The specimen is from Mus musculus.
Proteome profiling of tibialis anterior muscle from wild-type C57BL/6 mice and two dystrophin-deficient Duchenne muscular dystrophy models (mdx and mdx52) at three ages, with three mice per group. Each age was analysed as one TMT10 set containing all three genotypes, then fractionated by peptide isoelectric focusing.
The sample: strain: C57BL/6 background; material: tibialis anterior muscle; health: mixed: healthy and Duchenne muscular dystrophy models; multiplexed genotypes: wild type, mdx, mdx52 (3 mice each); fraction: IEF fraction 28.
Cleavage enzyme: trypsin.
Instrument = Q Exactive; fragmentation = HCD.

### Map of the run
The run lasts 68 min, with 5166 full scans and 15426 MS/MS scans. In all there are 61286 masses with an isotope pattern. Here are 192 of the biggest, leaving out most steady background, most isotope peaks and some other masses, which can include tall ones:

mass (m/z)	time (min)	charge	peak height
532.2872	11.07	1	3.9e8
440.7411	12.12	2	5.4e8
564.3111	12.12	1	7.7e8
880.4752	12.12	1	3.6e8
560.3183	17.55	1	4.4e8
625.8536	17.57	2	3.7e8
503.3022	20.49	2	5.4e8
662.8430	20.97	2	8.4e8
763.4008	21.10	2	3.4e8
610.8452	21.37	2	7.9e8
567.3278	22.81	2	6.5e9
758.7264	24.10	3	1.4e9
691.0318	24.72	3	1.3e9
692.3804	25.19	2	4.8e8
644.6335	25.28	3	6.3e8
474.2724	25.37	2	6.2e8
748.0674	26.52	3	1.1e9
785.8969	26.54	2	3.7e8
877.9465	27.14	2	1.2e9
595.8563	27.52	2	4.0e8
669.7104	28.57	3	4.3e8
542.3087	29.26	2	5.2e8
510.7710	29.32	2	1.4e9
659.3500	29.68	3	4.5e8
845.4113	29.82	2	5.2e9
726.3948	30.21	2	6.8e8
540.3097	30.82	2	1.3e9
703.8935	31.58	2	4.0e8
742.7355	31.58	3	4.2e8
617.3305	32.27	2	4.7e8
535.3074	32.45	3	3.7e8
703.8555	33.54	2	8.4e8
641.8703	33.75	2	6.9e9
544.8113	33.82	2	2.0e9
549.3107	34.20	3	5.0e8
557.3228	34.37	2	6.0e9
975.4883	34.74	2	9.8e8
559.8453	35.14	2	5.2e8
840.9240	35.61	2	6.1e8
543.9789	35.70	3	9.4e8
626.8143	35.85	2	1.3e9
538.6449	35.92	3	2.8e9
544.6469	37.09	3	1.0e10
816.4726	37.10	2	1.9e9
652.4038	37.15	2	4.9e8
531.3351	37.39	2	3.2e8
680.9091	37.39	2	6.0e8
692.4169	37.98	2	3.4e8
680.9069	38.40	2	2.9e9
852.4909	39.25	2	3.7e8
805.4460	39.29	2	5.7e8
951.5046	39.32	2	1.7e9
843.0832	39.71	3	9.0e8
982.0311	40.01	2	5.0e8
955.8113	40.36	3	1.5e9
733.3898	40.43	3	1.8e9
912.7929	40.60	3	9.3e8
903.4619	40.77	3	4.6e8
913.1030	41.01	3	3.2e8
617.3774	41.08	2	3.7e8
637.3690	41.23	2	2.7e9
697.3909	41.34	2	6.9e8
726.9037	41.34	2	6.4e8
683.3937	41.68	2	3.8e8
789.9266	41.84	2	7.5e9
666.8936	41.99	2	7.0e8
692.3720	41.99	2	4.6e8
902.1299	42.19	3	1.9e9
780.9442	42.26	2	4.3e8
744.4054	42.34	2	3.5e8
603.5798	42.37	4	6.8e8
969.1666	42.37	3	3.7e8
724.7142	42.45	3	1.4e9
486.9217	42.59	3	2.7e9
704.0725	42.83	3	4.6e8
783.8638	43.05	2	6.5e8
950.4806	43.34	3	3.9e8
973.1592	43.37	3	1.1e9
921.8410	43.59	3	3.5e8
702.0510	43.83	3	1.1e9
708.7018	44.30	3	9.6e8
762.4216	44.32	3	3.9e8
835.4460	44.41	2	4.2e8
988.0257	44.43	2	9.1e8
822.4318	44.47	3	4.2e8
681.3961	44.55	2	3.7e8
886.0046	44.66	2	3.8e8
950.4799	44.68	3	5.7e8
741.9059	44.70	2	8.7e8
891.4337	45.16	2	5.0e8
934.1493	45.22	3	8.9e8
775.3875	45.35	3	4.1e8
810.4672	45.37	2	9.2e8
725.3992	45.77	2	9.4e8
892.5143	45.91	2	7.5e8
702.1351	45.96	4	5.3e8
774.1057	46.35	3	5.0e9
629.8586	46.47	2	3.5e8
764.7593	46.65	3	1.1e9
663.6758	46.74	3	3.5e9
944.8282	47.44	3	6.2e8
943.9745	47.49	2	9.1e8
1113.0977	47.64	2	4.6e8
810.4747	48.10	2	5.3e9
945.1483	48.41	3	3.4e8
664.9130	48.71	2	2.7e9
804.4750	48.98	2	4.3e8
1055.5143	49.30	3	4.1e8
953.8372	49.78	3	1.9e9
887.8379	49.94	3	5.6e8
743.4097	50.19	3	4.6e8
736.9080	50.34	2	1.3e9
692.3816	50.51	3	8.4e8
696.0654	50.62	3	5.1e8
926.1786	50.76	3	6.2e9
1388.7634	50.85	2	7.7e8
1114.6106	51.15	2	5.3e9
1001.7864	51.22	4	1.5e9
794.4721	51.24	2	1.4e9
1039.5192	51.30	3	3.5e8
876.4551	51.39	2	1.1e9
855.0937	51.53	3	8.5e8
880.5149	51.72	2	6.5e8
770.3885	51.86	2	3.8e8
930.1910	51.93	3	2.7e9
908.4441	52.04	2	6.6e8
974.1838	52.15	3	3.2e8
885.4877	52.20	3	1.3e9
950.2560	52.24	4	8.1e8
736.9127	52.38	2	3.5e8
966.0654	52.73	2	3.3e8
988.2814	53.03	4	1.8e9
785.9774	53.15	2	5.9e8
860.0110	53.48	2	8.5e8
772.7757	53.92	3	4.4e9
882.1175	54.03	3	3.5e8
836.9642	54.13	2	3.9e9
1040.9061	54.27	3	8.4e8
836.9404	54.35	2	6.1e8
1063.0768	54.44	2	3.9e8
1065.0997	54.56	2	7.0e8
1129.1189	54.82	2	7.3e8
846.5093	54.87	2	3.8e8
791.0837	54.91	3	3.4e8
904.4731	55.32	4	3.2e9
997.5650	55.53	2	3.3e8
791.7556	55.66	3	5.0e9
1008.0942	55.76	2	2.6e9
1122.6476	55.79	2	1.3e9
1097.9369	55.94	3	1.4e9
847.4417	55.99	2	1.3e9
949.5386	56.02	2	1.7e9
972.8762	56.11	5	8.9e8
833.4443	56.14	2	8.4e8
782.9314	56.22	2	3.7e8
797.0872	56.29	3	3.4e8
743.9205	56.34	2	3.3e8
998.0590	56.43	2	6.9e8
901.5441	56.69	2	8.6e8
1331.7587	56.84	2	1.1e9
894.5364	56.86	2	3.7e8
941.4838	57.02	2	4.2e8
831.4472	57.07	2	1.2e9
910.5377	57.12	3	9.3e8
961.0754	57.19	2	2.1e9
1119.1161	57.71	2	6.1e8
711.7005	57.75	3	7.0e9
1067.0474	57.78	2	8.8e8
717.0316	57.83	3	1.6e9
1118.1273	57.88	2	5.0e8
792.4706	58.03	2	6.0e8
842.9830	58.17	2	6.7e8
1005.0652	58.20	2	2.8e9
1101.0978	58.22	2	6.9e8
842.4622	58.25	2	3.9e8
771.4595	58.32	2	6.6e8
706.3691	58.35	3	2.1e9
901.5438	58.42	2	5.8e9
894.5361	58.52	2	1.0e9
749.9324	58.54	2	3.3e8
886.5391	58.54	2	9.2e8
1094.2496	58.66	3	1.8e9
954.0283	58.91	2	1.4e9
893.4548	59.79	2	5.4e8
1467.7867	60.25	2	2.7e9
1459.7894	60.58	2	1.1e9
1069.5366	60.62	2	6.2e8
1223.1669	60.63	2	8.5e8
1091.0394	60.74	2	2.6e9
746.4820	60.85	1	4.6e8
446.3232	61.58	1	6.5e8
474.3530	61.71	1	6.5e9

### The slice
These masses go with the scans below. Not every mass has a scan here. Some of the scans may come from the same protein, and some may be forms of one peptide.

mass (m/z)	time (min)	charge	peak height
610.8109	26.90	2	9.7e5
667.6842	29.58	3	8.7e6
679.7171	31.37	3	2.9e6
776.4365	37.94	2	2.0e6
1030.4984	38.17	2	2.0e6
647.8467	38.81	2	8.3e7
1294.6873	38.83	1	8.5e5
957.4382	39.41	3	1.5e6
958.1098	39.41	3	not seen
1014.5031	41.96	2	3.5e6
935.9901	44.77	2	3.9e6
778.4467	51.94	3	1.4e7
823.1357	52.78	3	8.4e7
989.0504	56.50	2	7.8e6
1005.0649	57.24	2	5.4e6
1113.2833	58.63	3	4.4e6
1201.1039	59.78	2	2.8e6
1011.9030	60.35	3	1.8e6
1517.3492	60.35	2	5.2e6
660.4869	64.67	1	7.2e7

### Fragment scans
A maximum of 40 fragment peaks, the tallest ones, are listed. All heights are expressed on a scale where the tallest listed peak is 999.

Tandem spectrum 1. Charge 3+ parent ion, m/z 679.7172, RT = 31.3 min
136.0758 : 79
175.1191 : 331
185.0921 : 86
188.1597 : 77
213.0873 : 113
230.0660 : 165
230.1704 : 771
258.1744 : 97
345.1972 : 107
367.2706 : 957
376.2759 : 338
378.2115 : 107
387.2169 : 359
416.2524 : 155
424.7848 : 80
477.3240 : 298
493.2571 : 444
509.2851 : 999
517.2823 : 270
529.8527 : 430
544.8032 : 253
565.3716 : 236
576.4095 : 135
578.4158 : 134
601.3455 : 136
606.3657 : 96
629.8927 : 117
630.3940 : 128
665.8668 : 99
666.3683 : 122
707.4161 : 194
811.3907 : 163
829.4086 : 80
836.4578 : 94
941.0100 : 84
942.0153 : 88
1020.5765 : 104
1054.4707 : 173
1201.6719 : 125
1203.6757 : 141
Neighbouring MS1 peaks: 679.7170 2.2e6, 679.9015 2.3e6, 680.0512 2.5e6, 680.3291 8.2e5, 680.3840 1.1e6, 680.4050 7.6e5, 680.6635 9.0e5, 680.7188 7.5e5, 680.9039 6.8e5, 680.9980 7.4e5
Plausible peptides:
#1 [TMT6plex]-DK[TMT6plex]EADALETETK[TMT6plex]	99%
Source protein: Pleckstrin homology-like domain family B member 1 (Phldb1, Q6PDH0)
Labelled peaks: 230.1704 (intact tag), 345.1972 (b1), 376.2759 (y1), 416.2524 (b3²⁺), 477.3240 (y2), 509.2851 (b5²⁺), 544.8032 (b6²⁺), 601.3455 (b7²⁺), 606.3657 (y3), 665.8668 (b8²⁺), 666.3683 (b8²⁺+i), 707.4161 (y4), 836.4578 (y5), 1020.5765 (y7)

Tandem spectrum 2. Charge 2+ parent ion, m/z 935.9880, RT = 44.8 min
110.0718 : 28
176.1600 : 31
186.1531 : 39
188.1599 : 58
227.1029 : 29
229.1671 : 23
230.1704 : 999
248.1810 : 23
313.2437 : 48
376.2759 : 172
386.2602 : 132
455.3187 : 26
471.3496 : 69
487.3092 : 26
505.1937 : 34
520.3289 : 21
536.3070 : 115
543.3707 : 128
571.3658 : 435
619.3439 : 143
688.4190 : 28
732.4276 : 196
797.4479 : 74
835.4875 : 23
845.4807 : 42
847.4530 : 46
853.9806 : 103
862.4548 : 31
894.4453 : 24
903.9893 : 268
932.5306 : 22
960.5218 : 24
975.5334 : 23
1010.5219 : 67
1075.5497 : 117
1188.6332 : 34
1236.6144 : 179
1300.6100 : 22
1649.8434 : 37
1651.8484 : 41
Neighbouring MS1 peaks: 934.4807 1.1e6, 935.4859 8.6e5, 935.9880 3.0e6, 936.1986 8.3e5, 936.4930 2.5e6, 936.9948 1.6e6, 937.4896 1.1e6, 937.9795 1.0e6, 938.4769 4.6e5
Plausible peptides:
#1 [TMT6plex]-LK[Succinyl]PEYDIM[Oxidation]C[Carbamidomethyl]K[TMT6plex]	90%
Source protein: Obg-like ATPase 1 (Ola1, Q9CZ30)
Labelled peaks: 230.1704 (intact tag), 376.2759 (y1), 505.1937 (int(PEYD)), 536.3070 (y2), 543.3707 (a2), 571.3658 (b2), 619.3439 (y3-CH4SO), 732.4276 (y4-CH4SO), 847.4530 (y5-CH4SO), 903.9893 (precursor-CH4SO²⁺), 932.5306 (a5), 960.5218 (b5), 1010.5219 (y6-CH4SO), 1075.5497 (b6), 1188.6332 (b7), 1236.6144 (y8-CH4SO), 1300.6100 (y8)

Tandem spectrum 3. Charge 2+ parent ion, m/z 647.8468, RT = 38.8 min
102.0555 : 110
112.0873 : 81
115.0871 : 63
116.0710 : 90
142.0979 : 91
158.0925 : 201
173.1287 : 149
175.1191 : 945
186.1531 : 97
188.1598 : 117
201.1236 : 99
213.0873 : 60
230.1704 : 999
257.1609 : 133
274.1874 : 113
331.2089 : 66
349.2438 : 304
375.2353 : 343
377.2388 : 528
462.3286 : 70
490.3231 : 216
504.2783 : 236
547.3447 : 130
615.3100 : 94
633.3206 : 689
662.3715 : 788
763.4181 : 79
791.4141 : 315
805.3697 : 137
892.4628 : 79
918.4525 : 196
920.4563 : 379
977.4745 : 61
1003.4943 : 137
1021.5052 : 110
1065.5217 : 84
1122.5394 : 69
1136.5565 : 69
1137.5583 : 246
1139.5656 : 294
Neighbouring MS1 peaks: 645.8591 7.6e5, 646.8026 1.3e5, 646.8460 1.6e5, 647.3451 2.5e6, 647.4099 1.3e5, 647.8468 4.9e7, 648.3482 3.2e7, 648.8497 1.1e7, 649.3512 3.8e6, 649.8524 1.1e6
Plausible peptides:
#1 [TMT6plex]-FLGDEETVR	99%
Source protein: Phosphoglycerate mutase 1 (Pgam1, Q9DBJ1) (or a close relative)
Labelled peaks: 102.0555 (Imm-E), 112.0873 (Imm-R-NH3), 158.0925 (y1-NH3), 173.1287 (int(TV-CO)), 175.1191 (y1), 201.1236 (int(TV)), 230.1704 (intact tag), 257.1609 (y2-NH3), 274.1874 (y2), 349.2438 (a1), 375.2353 (y3), 377.2388 (b1), 462.3286 (a2), 490.3231 (b2), 504.2783 (y4), 547.3447 (b3), 615.3100 (y5-H2O), 633.3206 (y5), 662.3715 (b4), 763.4181 (a5), 791.4141 (b5), 805.3697 (y7), 892.4628 (a6), 918.4525 (y8), 920.4563 (b6), 1003.4943 (b7-H2O), 1021.5052 (b7)

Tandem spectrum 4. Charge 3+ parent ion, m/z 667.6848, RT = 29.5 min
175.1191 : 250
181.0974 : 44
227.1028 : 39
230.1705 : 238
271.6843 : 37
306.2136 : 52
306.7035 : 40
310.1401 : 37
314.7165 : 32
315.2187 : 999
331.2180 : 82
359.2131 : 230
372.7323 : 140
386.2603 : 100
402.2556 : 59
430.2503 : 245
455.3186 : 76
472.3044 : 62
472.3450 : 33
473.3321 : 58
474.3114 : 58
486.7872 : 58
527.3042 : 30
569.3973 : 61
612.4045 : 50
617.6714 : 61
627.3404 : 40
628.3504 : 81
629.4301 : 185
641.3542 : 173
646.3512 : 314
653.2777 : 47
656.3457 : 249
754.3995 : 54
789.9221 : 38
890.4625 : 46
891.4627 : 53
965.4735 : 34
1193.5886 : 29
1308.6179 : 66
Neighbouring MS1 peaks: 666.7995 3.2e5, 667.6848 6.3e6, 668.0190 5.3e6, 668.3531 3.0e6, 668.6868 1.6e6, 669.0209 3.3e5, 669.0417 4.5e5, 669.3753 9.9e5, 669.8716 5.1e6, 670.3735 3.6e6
Plausible peptides:
#1 [TMT6plex]-EAPEPM[Oxidation]ELDDPK[TMT6plex]R	99%
Source protein: Signal transducer and activator of transcription 1 (Stat1, P42225)
Labelled peaks: 175.1191 (y1), 227.1028 (int(PE)), 230.1705 (intact tag), 306.7035 (y3-NH3²⁺), 315.2187 (y3²⁺), 331.2180 (a1), 359.2131 (b1), 372.7323 (y4²⁺), 402.2556 (a2), 430.2503 (b2), 455.3186 (int(PK[TMT6plex])), 486.7872 (y6²⁺), 527.3042 (b3), 612.4045 (y3-NH3), 628.3504 (a4), 629.4301 (y3), 646.3512 (precursor-CH4SO³⁺), 656.3457 (b4), 965.4735 (b7-CH4SO), 1193.5886 (b9-CH4SO), 1308.6179 (b10-CH4SO)

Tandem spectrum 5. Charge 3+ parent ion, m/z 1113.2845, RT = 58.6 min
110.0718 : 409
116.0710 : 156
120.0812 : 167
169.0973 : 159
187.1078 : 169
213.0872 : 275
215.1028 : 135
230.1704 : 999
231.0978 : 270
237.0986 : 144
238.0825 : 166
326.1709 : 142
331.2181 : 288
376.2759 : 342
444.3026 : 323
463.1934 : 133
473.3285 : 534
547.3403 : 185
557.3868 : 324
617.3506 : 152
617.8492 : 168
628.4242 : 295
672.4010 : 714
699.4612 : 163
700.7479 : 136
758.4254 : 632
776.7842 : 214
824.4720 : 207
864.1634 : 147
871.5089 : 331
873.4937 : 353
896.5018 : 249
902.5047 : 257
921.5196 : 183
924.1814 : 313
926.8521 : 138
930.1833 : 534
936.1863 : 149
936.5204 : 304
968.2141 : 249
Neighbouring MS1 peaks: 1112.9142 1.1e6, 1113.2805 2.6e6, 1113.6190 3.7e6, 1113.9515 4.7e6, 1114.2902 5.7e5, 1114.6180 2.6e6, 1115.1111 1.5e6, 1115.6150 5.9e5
Plausible peptides:
#1 [TMT6plex]-TLLAAGDK[TMT6plex]DGDGK[TMT6plex]IGVE[Methyl]EFSTLVAE[Methyl]S	15%
#2 [TMT6plex]-TLLAAGDK[TMT6plex]DGDGK[TMT6plex]IGVEE[Methyl]FSTLVAE[Methyl]S	15%
The site of the modification is ambiguous.
Source protein: Parvalbumin alpha (Pvalb, P32848), if the peptide is right
Labelled peaks (top candidate): 120.0812 (Imm-F), 230.1704 (intact tag), 231.0978 (y2-H2O), 331.2181 (b1), 444.3026 (b2), 557.3868 (b3), 628.4242 (b4), 672.4010 (b9²⁺), 699.4612 (b5), 758.4254 (b11²⁺), 871.5089 (b7)

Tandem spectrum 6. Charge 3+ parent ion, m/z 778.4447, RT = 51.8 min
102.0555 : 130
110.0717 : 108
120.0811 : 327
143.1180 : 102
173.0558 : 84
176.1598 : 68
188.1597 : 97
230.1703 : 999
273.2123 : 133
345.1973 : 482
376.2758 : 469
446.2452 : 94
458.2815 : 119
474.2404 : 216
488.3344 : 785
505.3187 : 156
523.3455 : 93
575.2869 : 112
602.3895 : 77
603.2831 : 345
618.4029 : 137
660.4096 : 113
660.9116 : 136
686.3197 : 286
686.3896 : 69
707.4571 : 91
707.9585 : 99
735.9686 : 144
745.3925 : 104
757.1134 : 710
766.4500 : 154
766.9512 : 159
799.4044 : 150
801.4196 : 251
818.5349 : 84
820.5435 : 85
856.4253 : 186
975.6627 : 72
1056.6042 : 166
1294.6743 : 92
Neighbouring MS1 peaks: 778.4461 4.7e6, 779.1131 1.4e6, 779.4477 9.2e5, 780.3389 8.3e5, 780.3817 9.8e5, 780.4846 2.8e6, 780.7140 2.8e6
Plausible peptides:
#1 [TMT6plex]-DEEM[Oxidation]IGPILDK[TMT6plex]LEK[TMT6plex]	99%
Source protein: Obg-like ATPase 1 (Ola1, Q9CZ30)
Labelled peaks: 102.0555 (Imm-E), 230.1703 (intact tag), 345.1973 (b1), 376.2758 (y1), 446.2452 (a2), 474.2404 (b2), 488.3344 (y4²⁺), 505.3187 (y2), 575.2869 (a3), 602.3895 (y6²⁺), 603.2831 (b3), 618.4029 (y3), 686.3197 (b4-CH4SO), 707.4571 (y8²⁺), 707.9585 (y8²⁺+i), 735.9686 (y9²⁺), 757.1134 (precursor-CH4SO³⁺), 799.4044 (b5-CH4SO), 856.4253 (b6-CH4SO), 975.6627 (y4), 1294.6743 (b10-CH4SO)

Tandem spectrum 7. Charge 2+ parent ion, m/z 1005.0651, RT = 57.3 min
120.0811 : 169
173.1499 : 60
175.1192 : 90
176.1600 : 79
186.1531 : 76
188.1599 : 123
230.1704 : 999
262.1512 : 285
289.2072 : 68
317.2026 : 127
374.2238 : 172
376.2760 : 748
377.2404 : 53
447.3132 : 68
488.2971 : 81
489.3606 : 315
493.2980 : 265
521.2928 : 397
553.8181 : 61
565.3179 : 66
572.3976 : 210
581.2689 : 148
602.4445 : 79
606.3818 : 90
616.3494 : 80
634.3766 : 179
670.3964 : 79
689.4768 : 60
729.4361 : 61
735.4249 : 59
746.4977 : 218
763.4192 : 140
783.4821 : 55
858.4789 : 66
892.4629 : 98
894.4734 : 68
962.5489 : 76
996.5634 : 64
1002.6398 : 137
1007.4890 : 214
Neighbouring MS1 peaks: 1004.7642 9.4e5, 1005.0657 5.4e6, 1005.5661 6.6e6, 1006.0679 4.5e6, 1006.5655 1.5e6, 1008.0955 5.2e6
Plausible peptides:
#1 [TMT6plex]-SGFIEEDE[Methyl]LGSILK[TMT6plex]	90%
Source protein: Parvalbumin alpha (Pvalb, P32848)
Labelled peaks: 120.0811 (Imm-F), 230.1704 (intact tag), 289.2072 (a1), 317.2026 (b1), 374.2238 (b2), 376.2760 (y1), 489.3606 (y2), 493.2980 (a3), 521.2928 (b3), 602.4445 (y3), 606.3818 (a4), 634.3766 (b4), 689.4768 (y4), 735.4249 (a5), 746.4977 (y5), 763.4192 (b5), 892.4629 (b6), 1002.6398 (y7), 1007.4890 (b7)

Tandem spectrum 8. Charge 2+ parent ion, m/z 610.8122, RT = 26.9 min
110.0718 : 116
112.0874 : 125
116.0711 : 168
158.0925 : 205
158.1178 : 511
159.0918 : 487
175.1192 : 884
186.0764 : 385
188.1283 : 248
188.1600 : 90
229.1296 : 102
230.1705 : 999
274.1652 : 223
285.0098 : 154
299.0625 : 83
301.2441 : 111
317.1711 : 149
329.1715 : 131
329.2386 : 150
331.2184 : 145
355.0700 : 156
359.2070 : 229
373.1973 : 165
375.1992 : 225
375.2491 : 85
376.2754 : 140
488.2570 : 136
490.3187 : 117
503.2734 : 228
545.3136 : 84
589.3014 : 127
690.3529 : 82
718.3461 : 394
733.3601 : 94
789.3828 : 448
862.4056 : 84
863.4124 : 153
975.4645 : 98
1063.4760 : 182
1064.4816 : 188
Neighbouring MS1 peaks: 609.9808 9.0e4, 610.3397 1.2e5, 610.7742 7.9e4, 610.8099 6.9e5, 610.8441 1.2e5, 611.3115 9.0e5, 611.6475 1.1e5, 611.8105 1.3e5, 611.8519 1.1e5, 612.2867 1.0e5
Plausible peptides:
#1 [TMT6plex]-EETEAWAR	99%
Source protein: Polyamine deacetylase HDAC10 (Hdac10, Q6P3E7)
Labelled peaks: 112.0874 (Imm-R-NH3), 158.0925 (y1-NH3), 159.0918 (Imm-W), 175.1192 (y1), 229.1296 (y2-NH3), 230.1705 (intact tag), 331.2184 (a1), 488.2570 (b2), 503.2734 (y4), 589.3014 (b3), 690.3529 (a4), 718.3461 (b4), 733.3601 (y6), 789.3828 (b5), 862.4056 (y7), 975.4645 (b6)

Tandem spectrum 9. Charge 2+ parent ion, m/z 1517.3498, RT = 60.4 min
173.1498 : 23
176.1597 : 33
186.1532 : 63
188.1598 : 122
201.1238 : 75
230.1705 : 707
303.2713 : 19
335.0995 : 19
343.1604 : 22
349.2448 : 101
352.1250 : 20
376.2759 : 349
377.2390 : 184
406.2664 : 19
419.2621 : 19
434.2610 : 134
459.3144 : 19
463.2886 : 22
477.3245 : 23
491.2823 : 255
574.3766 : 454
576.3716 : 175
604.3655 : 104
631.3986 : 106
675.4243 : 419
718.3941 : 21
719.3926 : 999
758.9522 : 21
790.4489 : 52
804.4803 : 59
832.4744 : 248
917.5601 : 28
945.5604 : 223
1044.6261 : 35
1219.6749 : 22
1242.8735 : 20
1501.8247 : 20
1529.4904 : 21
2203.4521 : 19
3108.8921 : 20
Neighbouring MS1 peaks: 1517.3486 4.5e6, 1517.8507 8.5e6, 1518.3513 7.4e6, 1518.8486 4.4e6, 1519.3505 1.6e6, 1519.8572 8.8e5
Plausible peptides:
#1 [TMT6plex]-FGGIDILVNNASAISLTNTLDTPTK[TMT6plex]	99%
Source protein: Hydroxysteroid dehydrogenase-like protein 2 (Hsdl2, Q2TPA8)
Labelled peaks: 201.1238 (int(IS)), 230.1705 (intact tag), 343.1604 (int(GGID)), 349.2448 (a1), 376.2759 (y1), 377.2390 (b1), 406.2664 (a2), 434.2610 (b2), 459.3144 (y2-H2O), 463.2886 (a3), 477.3245 (y2), 491.2823 (b3), 574.3766 (y3), 576.3716 (a4), 604.3655 (b4), 675.4243 (y4), 719.3926 (b5), 790.4489 (y5), 804.4803 (a6), 832.4744 (b6), 917.5601 (a7), 945.5604 (b7), 1044.6261 (b8), 1219.6749 (y9), 1501.8247 (b13)

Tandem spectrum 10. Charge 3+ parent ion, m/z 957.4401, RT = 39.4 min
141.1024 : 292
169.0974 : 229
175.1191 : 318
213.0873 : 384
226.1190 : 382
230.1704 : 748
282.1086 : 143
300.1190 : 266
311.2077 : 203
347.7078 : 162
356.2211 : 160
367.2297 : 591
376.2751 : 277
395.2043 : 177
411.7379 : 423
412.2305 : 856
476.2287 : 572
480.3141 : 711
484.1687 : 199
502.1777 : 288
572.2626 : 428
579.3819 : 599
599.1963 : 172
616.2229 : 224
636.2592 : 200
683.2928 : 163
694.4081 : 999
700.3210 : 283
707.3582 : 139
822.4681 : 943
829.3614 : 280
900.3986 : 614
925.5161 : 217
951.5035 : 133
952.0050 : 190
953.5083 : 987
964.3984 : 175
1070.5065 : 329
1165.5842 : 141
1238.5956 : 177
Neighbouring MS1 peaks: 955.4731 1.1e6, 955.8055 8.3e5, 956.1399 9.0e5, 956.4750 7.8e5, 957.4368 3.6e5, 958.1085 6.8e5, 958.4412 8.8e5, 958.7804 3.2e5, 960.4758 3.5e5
Plausible peptides:
#1 [TMT6plex]-HLVDQMPDSSDNPAGLAEQC[Carbamidomethyl]PGM[Oxidation]R	90%
Source protein: Cyclin-dependent kinase inhibitor 1B (Cdkn1b, P46414)
Labelled peaks: 141.1024 (int(PA-CO)), 169.0974 (int(PA)), 175.1191 (y1), 213.0873 (int(PD)), 226.1190 (int(PAG)), 230.1704 (intact tag), 282.1086 (int(PDS-H2O)), 300.1190 (int(PDS)), 347.7078 (b4²⁺), 367.2297 (b1), 411.7379 (b5²⁺), 412.2305 (y4-CH4SO), 476.2287 (y4), 480.3141 (b2), 502.1777 (int(PDSSD)), 572.2626 (y5-CH4SO), 579.3819 (b3), 616.2229 (int(PDSSDN)), 636.2592 (y5), 694.4081 (b4), 700.3210 (y6-CH4SO), 822.4681 (b5), 829.3614 (y7-CH4SO), 900.3986 (y8-CH4SO), 925.5161 (a6), 953.5083 (b6), 964.3984 (y8), 1070.5065 (y10-CH4SO), 1165.5842 (b8), 1238.5956 (y12-CH4SO)

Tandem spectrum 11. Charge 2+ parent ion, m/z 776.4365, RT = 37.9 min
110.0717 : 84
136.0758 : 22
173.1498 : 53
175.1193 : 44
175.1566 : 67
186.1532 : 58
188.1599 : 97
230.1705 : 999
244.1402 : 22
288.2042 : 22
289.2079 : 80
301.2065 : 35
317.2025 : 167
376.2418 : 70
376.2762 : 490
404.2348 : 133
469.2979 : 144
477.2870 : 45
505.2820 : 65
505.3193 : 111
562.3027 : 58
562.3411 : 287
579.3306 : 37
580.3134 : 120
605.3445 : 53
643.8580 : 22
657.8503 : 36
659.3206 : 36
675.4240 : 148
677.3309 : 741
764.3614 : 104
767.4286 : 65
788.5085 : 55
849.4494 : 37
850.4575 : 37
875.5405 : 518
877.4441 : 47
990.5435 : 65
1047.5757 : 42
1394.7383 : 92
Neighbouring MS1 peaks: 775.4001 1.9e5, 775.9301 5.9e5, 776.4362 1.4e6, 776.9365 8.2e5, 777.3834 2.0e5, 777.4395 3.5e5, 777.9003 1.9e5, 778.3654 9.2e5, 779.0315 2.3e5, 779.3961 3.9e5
Plausible peptides:
#1 [TMT6plex]-SSTGN[Deamidated]SILGEK[TMT6plex]	99%
Source protein: GTPase IMAP family member 4 (Gimap4, Q99JY3)
Labelled peaks: 230.1705 (intact tag), 289.2079 (a1), 317.2025 (b1), 376.2418 (a2), 376.2762 (y1), 404.2348 (b2), 477.2870 (a3), 505.2820 (b3), 505.3193 (y2), 562.3027 (b4), 562.3411 (y3), 659.3206 (b5-H2O), 675.4240 (y4), 677.3309 (b5), 764.3614 (b6), 767.4286 (precursor-H2O²⁺), 788.5085 (y5), 849.4494 (a7), 850.4575 (a7+i), 875.5405 (y6), 877.4441 (b7)

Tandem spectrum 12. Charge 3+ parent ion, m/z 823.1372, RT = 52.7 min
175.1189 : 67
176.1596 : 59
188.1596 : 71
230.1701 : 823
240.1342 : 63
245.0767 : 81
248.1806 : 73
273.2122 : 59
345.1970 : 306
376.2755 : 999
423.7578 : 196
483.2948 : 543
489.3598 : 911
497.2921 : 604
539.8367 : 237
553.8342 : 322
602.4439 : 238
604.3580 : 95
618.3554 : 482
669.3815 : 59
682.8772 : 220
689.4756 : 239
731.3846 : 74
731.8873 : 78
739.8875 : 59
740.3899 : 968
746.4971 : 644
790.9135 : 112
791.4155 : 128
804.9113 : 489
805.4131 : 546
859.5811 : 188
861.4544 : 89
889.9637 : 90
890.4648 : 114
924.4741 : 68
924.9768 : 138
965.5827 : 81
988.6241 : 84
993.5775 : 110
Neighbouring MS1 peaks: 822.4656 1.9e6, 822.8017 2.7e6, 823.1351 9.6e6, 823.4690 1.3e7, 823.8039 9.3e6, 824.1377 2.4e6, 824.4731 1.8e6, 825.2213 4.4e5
Relative to scan 7, this peptide measures about 458.27 Da heavier. Recurring here: scan 7's y1, y2, y3, y4 and y5.
Plausible peptides:
#1 [TMT6plex]-DK[TMT6plex]SGFIEEDELGSILK[TMT6plex]	99%
Source protein: Parvalbumin alpha (Pvalb, P32848)
Labelled peaks: 230.1701 (intact tag), 245.0767 (int(ED)), 345.1970 (b1), 376.2755 (y1), 423.7578 (b4²⁺), 489.3598 (y2), 497.2921 (b5²⁺), 553.8342 (b6²⁺), 602.4439 (y3), 618.3554 (b7²⁺), 682.8772 (b8²⁺), 689.4756 (y4), 731.3846 (b9-H2O²⁺), 731.8873 (b9-H2O²⁺+i), 740.3899 (b9²⁺), 746.4971 (y5), 804.9113 (b10²⁺), 805.4131 (b10²⁺+i), 859.5811 (y6), 861.4544 (b11²⁺), 889.9637 (b12²⁺), 890.4648 (b12²⁺+i), 924.4741 (b13-H2O²⁺), 924.9768 (b13-H2O²⁺+i), 965.5827 (a5), 988.6241 (y7), 993.5775 (b5)

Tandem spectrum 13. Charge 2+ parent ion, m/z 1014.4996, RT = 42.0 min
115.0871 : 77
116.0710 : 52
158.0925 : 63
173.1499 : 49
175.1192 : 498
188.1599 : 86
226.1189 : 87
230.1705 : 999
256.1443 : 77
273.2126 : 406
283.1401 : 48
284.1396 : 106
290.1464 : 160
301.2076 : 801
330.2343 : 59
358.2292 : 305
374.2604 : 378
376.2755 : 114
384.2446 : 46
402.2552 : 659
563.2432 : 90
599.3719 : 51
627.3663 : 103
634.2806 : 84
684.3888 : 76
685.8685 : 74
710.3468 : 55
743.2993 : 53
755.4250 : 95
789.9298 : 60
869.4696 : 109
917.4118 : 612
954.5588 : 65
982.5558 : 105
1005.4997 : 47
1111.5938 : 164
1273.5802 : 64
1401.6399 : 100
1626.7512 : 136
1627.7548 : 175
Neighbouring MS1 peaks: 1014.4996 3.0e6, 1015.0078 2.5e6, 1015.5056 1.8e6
Plausible peptides:
#1 [TMT6plex]-ATPQGAGGLEPWAGSEDR	99%
Source protein: Immunoglobulin-like and fibronectin type III domain-containing protein 1 (Igfn1, Q3KNY0)
Labelled peaks: 158.0925 (y1-NH3), 175.1192 (y1), 226.1189 (int(PQ)), 230.1705 (intact tag), 256.1443 (int(PW-CO)), 273.2126 (a1), 283.1401 (int(PQG)), 284.1396 (int(PW)), 290.1464 (y2), 301.2076 (b1), 374.2604 (a2), 384.2446 (b2-H2O), 402.2552 (b2), 563.2432 (y5), 599.3719 (a4), 627.3663 (b4), 634.2806 (y6), 684.3888 (b5), 755.4250 (b6), 869.4696 (b8), 917.4118 (y8), 954.5588 (a9), 982.5558 (b9), 1005.4997 (precursor-H2O²⁺), 1111.5938 (b10), 1273.5802 (y12), 1401.6399 (y14), 1626.7512 (y16), 1627.7548 (y16+i)

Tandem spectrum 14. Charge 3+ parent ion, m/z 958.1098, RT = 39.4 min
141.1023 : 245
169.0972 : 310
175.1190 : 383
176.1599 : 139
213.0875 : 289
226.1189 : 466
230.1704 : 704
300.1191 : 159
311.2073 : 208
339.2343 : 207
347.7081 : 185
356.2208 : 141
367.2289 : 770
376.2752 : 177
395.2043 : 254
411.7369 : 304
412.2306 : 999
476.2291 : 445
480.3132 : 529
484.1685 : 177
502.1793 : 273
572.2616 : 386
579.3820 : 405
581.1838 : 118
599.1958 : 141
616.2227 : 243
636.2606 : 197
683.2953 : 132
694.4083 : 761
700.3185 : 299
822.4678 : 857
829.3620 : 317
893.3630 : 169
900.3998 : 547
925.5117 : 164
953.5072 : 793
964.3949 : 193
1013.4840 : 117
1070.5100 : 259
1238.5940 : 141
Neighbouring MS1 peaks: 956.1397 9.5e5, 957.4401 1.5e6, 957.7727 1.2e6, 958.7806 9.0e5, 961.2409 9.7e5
Plausible peptides:
#1 [TMT6plex]-HLVDQMPDSSDNPAGLAEQC[Carbamidomethyl]P[Oxidation]GMR picked at isotope +2	70%
#2 [TMT6plex]-HLVDQMPDSSDNPAGLAEQC[Carbamidomethyl]PGM[Oxidation]R picked at isotope +2	20%
The site of the modification is ambiguous.
Source protein: Cyclin-dependent kinase inhibitor 1B (Cdkn1b, P46414)
Labelled peaks (top candidate): 141.1023 (int(PA-CO)), 169.0972 (int(PA)), 175.1190 (y1), 213.0875 (int(PD)), 226.1189 (int(PAG)), 230.1704 (intact tag), 300.1191 (int(PDS)), 339.2343 (a1), 347.7081 (b4²⁺), 367.2289 (b1), 411.7369 (b5²⁺), 476.2291 (y4), 480.3132 (b2), 502.1793 (int(PDSSD)), 579.3820 (b3), 616.2227 (int(PDSSDN)), 636.2606 (y5), 694.4083 (b4), 822.4678 (b5), 893.3630 (y7), 925.5117 (a6), 953.5072 (b6), 964.3949 (y8)

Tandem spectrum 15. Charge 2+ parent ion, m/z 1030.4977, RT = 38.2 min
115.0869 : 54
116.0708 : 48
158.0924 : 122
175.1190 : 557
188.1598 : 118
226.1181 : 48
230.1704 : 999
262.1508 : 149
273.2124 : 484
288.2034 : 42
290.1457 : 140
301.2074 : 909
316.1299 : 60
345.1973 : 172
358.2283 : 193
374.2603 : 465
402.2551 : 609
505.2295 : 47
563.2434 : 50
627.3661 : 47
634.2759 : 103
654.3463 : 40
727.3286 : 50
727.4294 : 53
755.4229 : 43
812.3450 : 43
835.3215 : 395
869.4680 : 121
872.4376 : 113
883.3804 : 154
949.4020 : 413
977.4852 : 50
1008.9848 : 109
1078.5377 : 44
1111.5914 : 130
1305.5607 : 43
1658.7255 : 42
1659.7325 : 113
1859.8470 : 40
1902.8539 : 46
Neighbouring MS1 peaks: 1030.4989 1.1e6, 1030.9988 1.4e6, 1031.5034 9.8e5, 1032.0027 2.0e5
Relative to scan 13, the neutral mass is about 32.00 Da heavier. Shared peaks include that scan's b4, b6, b8, b10, y1, y2, y5 and y6. Moved by the same mass: that scan's y8 to 949.4020, y12 to 1305.5607, y16 to 1658.7255.
Plausible peptides:
#1 [TMT6plex]-ATPQGAGGLEPW[Dioxidation]AGSEDR	90%
Source protein: Immunoglobulin-like and fibronectin type III domain-containing protein 1 (Igfn1, Q3KNY0)
Labelled peaks: 158.0924 (y1-NH3), 175.1190 (y1), 226.1181 (int(PQ)), 230.1704 (intact tag), 273.2124 (a1), 290.1457 (y2), 301.2074 (b1), 316.1299 (int(PW[Dioxidation])), 374.2603 (a2), 402.2551 (b2), 563.2434 (y5), 627.3661 (b4), 634.2759 (y6), 727.4294 (a6), 755.4229 (b6), 835.3215 (y7-NH3), 869.4680 (b8), 949.4020 (y8), 1111.5914 (b10), 1305.5607 (y12), 1658.7255 (y16)

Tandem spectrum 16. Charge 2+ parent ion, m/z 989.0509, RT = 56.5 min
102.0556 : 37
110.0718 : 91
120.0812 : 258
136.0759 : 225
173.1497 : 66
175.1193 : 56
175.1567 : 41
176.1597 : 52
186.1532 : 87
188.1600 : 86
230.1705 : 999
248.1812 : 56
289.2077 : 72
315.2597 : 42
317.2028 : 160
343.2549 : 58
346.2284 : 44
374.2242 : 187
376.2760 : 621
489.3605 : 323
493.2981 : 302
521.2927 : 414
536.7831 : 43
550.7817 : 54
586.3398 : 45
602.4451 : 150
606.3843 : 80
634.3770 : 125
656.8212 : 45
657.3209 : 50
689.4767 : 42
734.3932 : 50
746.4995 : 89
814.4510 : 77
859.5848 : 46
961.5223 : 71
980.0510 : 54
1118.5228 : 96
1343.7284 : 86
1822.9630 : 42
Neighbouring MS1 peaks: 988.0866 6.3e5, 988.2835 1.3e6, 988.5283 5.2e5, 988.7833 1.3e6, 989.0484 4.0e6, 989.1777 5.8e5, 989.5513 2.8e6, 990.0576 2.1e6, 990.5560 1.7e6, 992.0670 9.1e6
Relative to scan 7, this peptide measures about 32.03 Da lighter. The peaks in common include that scan's b2, b3, b4, y1, y2, y3, y4 and y5.
Plausible peptides:
#1 [TMT6plex]-SGFIEED[Dehydrated]ELGSILK[TMT6plex]	55%
#2 [TMT6plex]-SGFIEE[Dehydrated]DELGSILK[TMT6plex]	10%
#3 [TMT6plex]-SGFIEEDE[Dehydrated]LGSILK[TMT6plex]	10%
#4 [TMT6plex]-SGFIE[Dehydrated]EDELGSILK[TMT6plex]	10%
The site of the modification is ambiguous.
Source protein: Parvalbumin alpha (Pvalb, P32848)
Labelled peaks (top candidate): 102.0556 (Imm-E), 120.0812 (Imm-F), 230.1705 (intact tag), 289.2077 (a1), 317.2028 (b1), 346.2284 (a2), 374.2242 (b2), 376.2760 (y1), 489.3605 (y2), 493.2981 (a3), 521.2927 (b3), 602.4451 (y3), 606.3843 (a4), 634.3770 (b4), 689.4767 (y4), 746.4995 (y5), 859.5848 (y6), 980.0510 (precursor-H2O²⁺), 1118.5228 (b8), 1343.7284 (y10)

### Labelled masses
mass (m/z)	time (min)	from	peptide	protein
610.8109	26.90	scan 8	[TMT6plex]-EETEAWAR	Hdac10
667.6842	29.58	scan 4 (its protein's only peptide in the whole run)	[TMT6plex]-EAPEPM[Oxidation]ELDDPK[TMT6plex]R	Stat1 (rests on one peptide)
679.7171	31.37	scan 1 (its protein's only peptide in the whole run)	[TMT6plex]-DK[TMT6plex]EADALETETK[TMT6plex]	Phldb1 (rests on one peptide)
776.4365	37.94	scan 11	[TMT6plex]-SSTGN[Deamidated]SILGEK[TMT6plex]	Gimap4
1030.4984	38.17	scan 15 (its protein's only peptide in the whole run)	[TMT6plex]-ATPQGAGGLEPW[Dioxidation]AGSEDR	Igfn1 (rests on one peptide)
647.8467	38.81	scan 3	[TMT6plex]-FLGDEETVR	Pgam1 (or a close relative)
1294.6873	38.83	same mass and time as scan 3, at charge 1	[TMT6plex]-FLGDEETVR	Pgam1 (or a close relative)
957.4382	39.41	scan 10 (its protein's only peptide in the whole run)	[TMT6plex]-HLVDQMPDSSDNPAGLAEQC[Carbamidomethyl]PGM[Oxidation]R	Cdkn1b (rests on one peptide)
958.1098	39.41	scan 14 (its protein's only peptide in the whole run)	[TMT6plex]-HLVDQMPDSSDNPAGLAEQC[Carbamidomethyl]P[Oxidation]GMR picked at isotope +2 (site uncertain)	Cdkn1b (rests on one peptide)
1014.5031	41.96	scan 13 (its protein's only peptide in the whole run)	[TMT6plex]-ATPQGAGGLEPWAGSEDR	Igfn1 (rests on one peptide)
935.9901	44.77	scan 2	[TMT6plex]-LK[Succinyl]PEYDIM[Oxidation]C[Carbamidomethyl]K[TMT6plex]	Ola1
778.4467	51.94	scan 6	[TMT6plex]-DEEM[Oxidation]IGPILDK[TMT6plex]LEK[TMT6plex]	Ola1
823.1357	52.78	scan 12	[TMT6plex]-DK[TMT6plex]SGFIEEDELGSILK[TMT6plex]	Pvalb
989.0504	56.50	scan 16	[TMT6plex]-SGFIEED[Dehydrated]ELGSILK[TMT6plex] (site uncertain)	Pvalb
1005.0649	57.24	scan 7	[TMT6plex]-SGFIEEDE[Methyl]LGSILK[TMT6plex]	Pvalb
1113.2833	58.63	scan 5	[TMT6plex]-TLLAAGDK[TMT6plex]DGDGK[TMT6plex]IGVE[Methyl]EFSTLVAE[Methyl]S (only a guess)	Pvalb, if the peptide is right
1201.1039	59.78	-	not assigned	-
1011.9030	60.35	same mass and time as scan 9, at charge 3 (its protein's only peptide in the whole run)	[TMT6plex]-FGGIDILVNNASAISLTNTLDTPTK[TMT6plex]	Hsdl2 (rests on one peptide)
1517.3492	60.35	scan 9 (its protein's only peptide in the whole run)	[TMT6plex]-FGGIDILVNNASAISLTNTLDTPTK[TMT6plex]	Hsdl2 (rests on one peptide)
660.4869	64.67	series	probably a PEG-type polymer or detergent, in a series with steps of C2H4O	-

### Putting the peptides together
- Scans 2 and 6: 2 peptides of Obg-like ATPase 1 (Ola1, Q9CZ30). These scans cover residues 156-169 and 179-188 of its 396 residues.
- Scans 7, 12 and 16: 2 peptides of Parvalbumin alpha (Pvalb, P32848). These scans cover residues 54-69 of its 110 residues. Scan 5 may belong here too.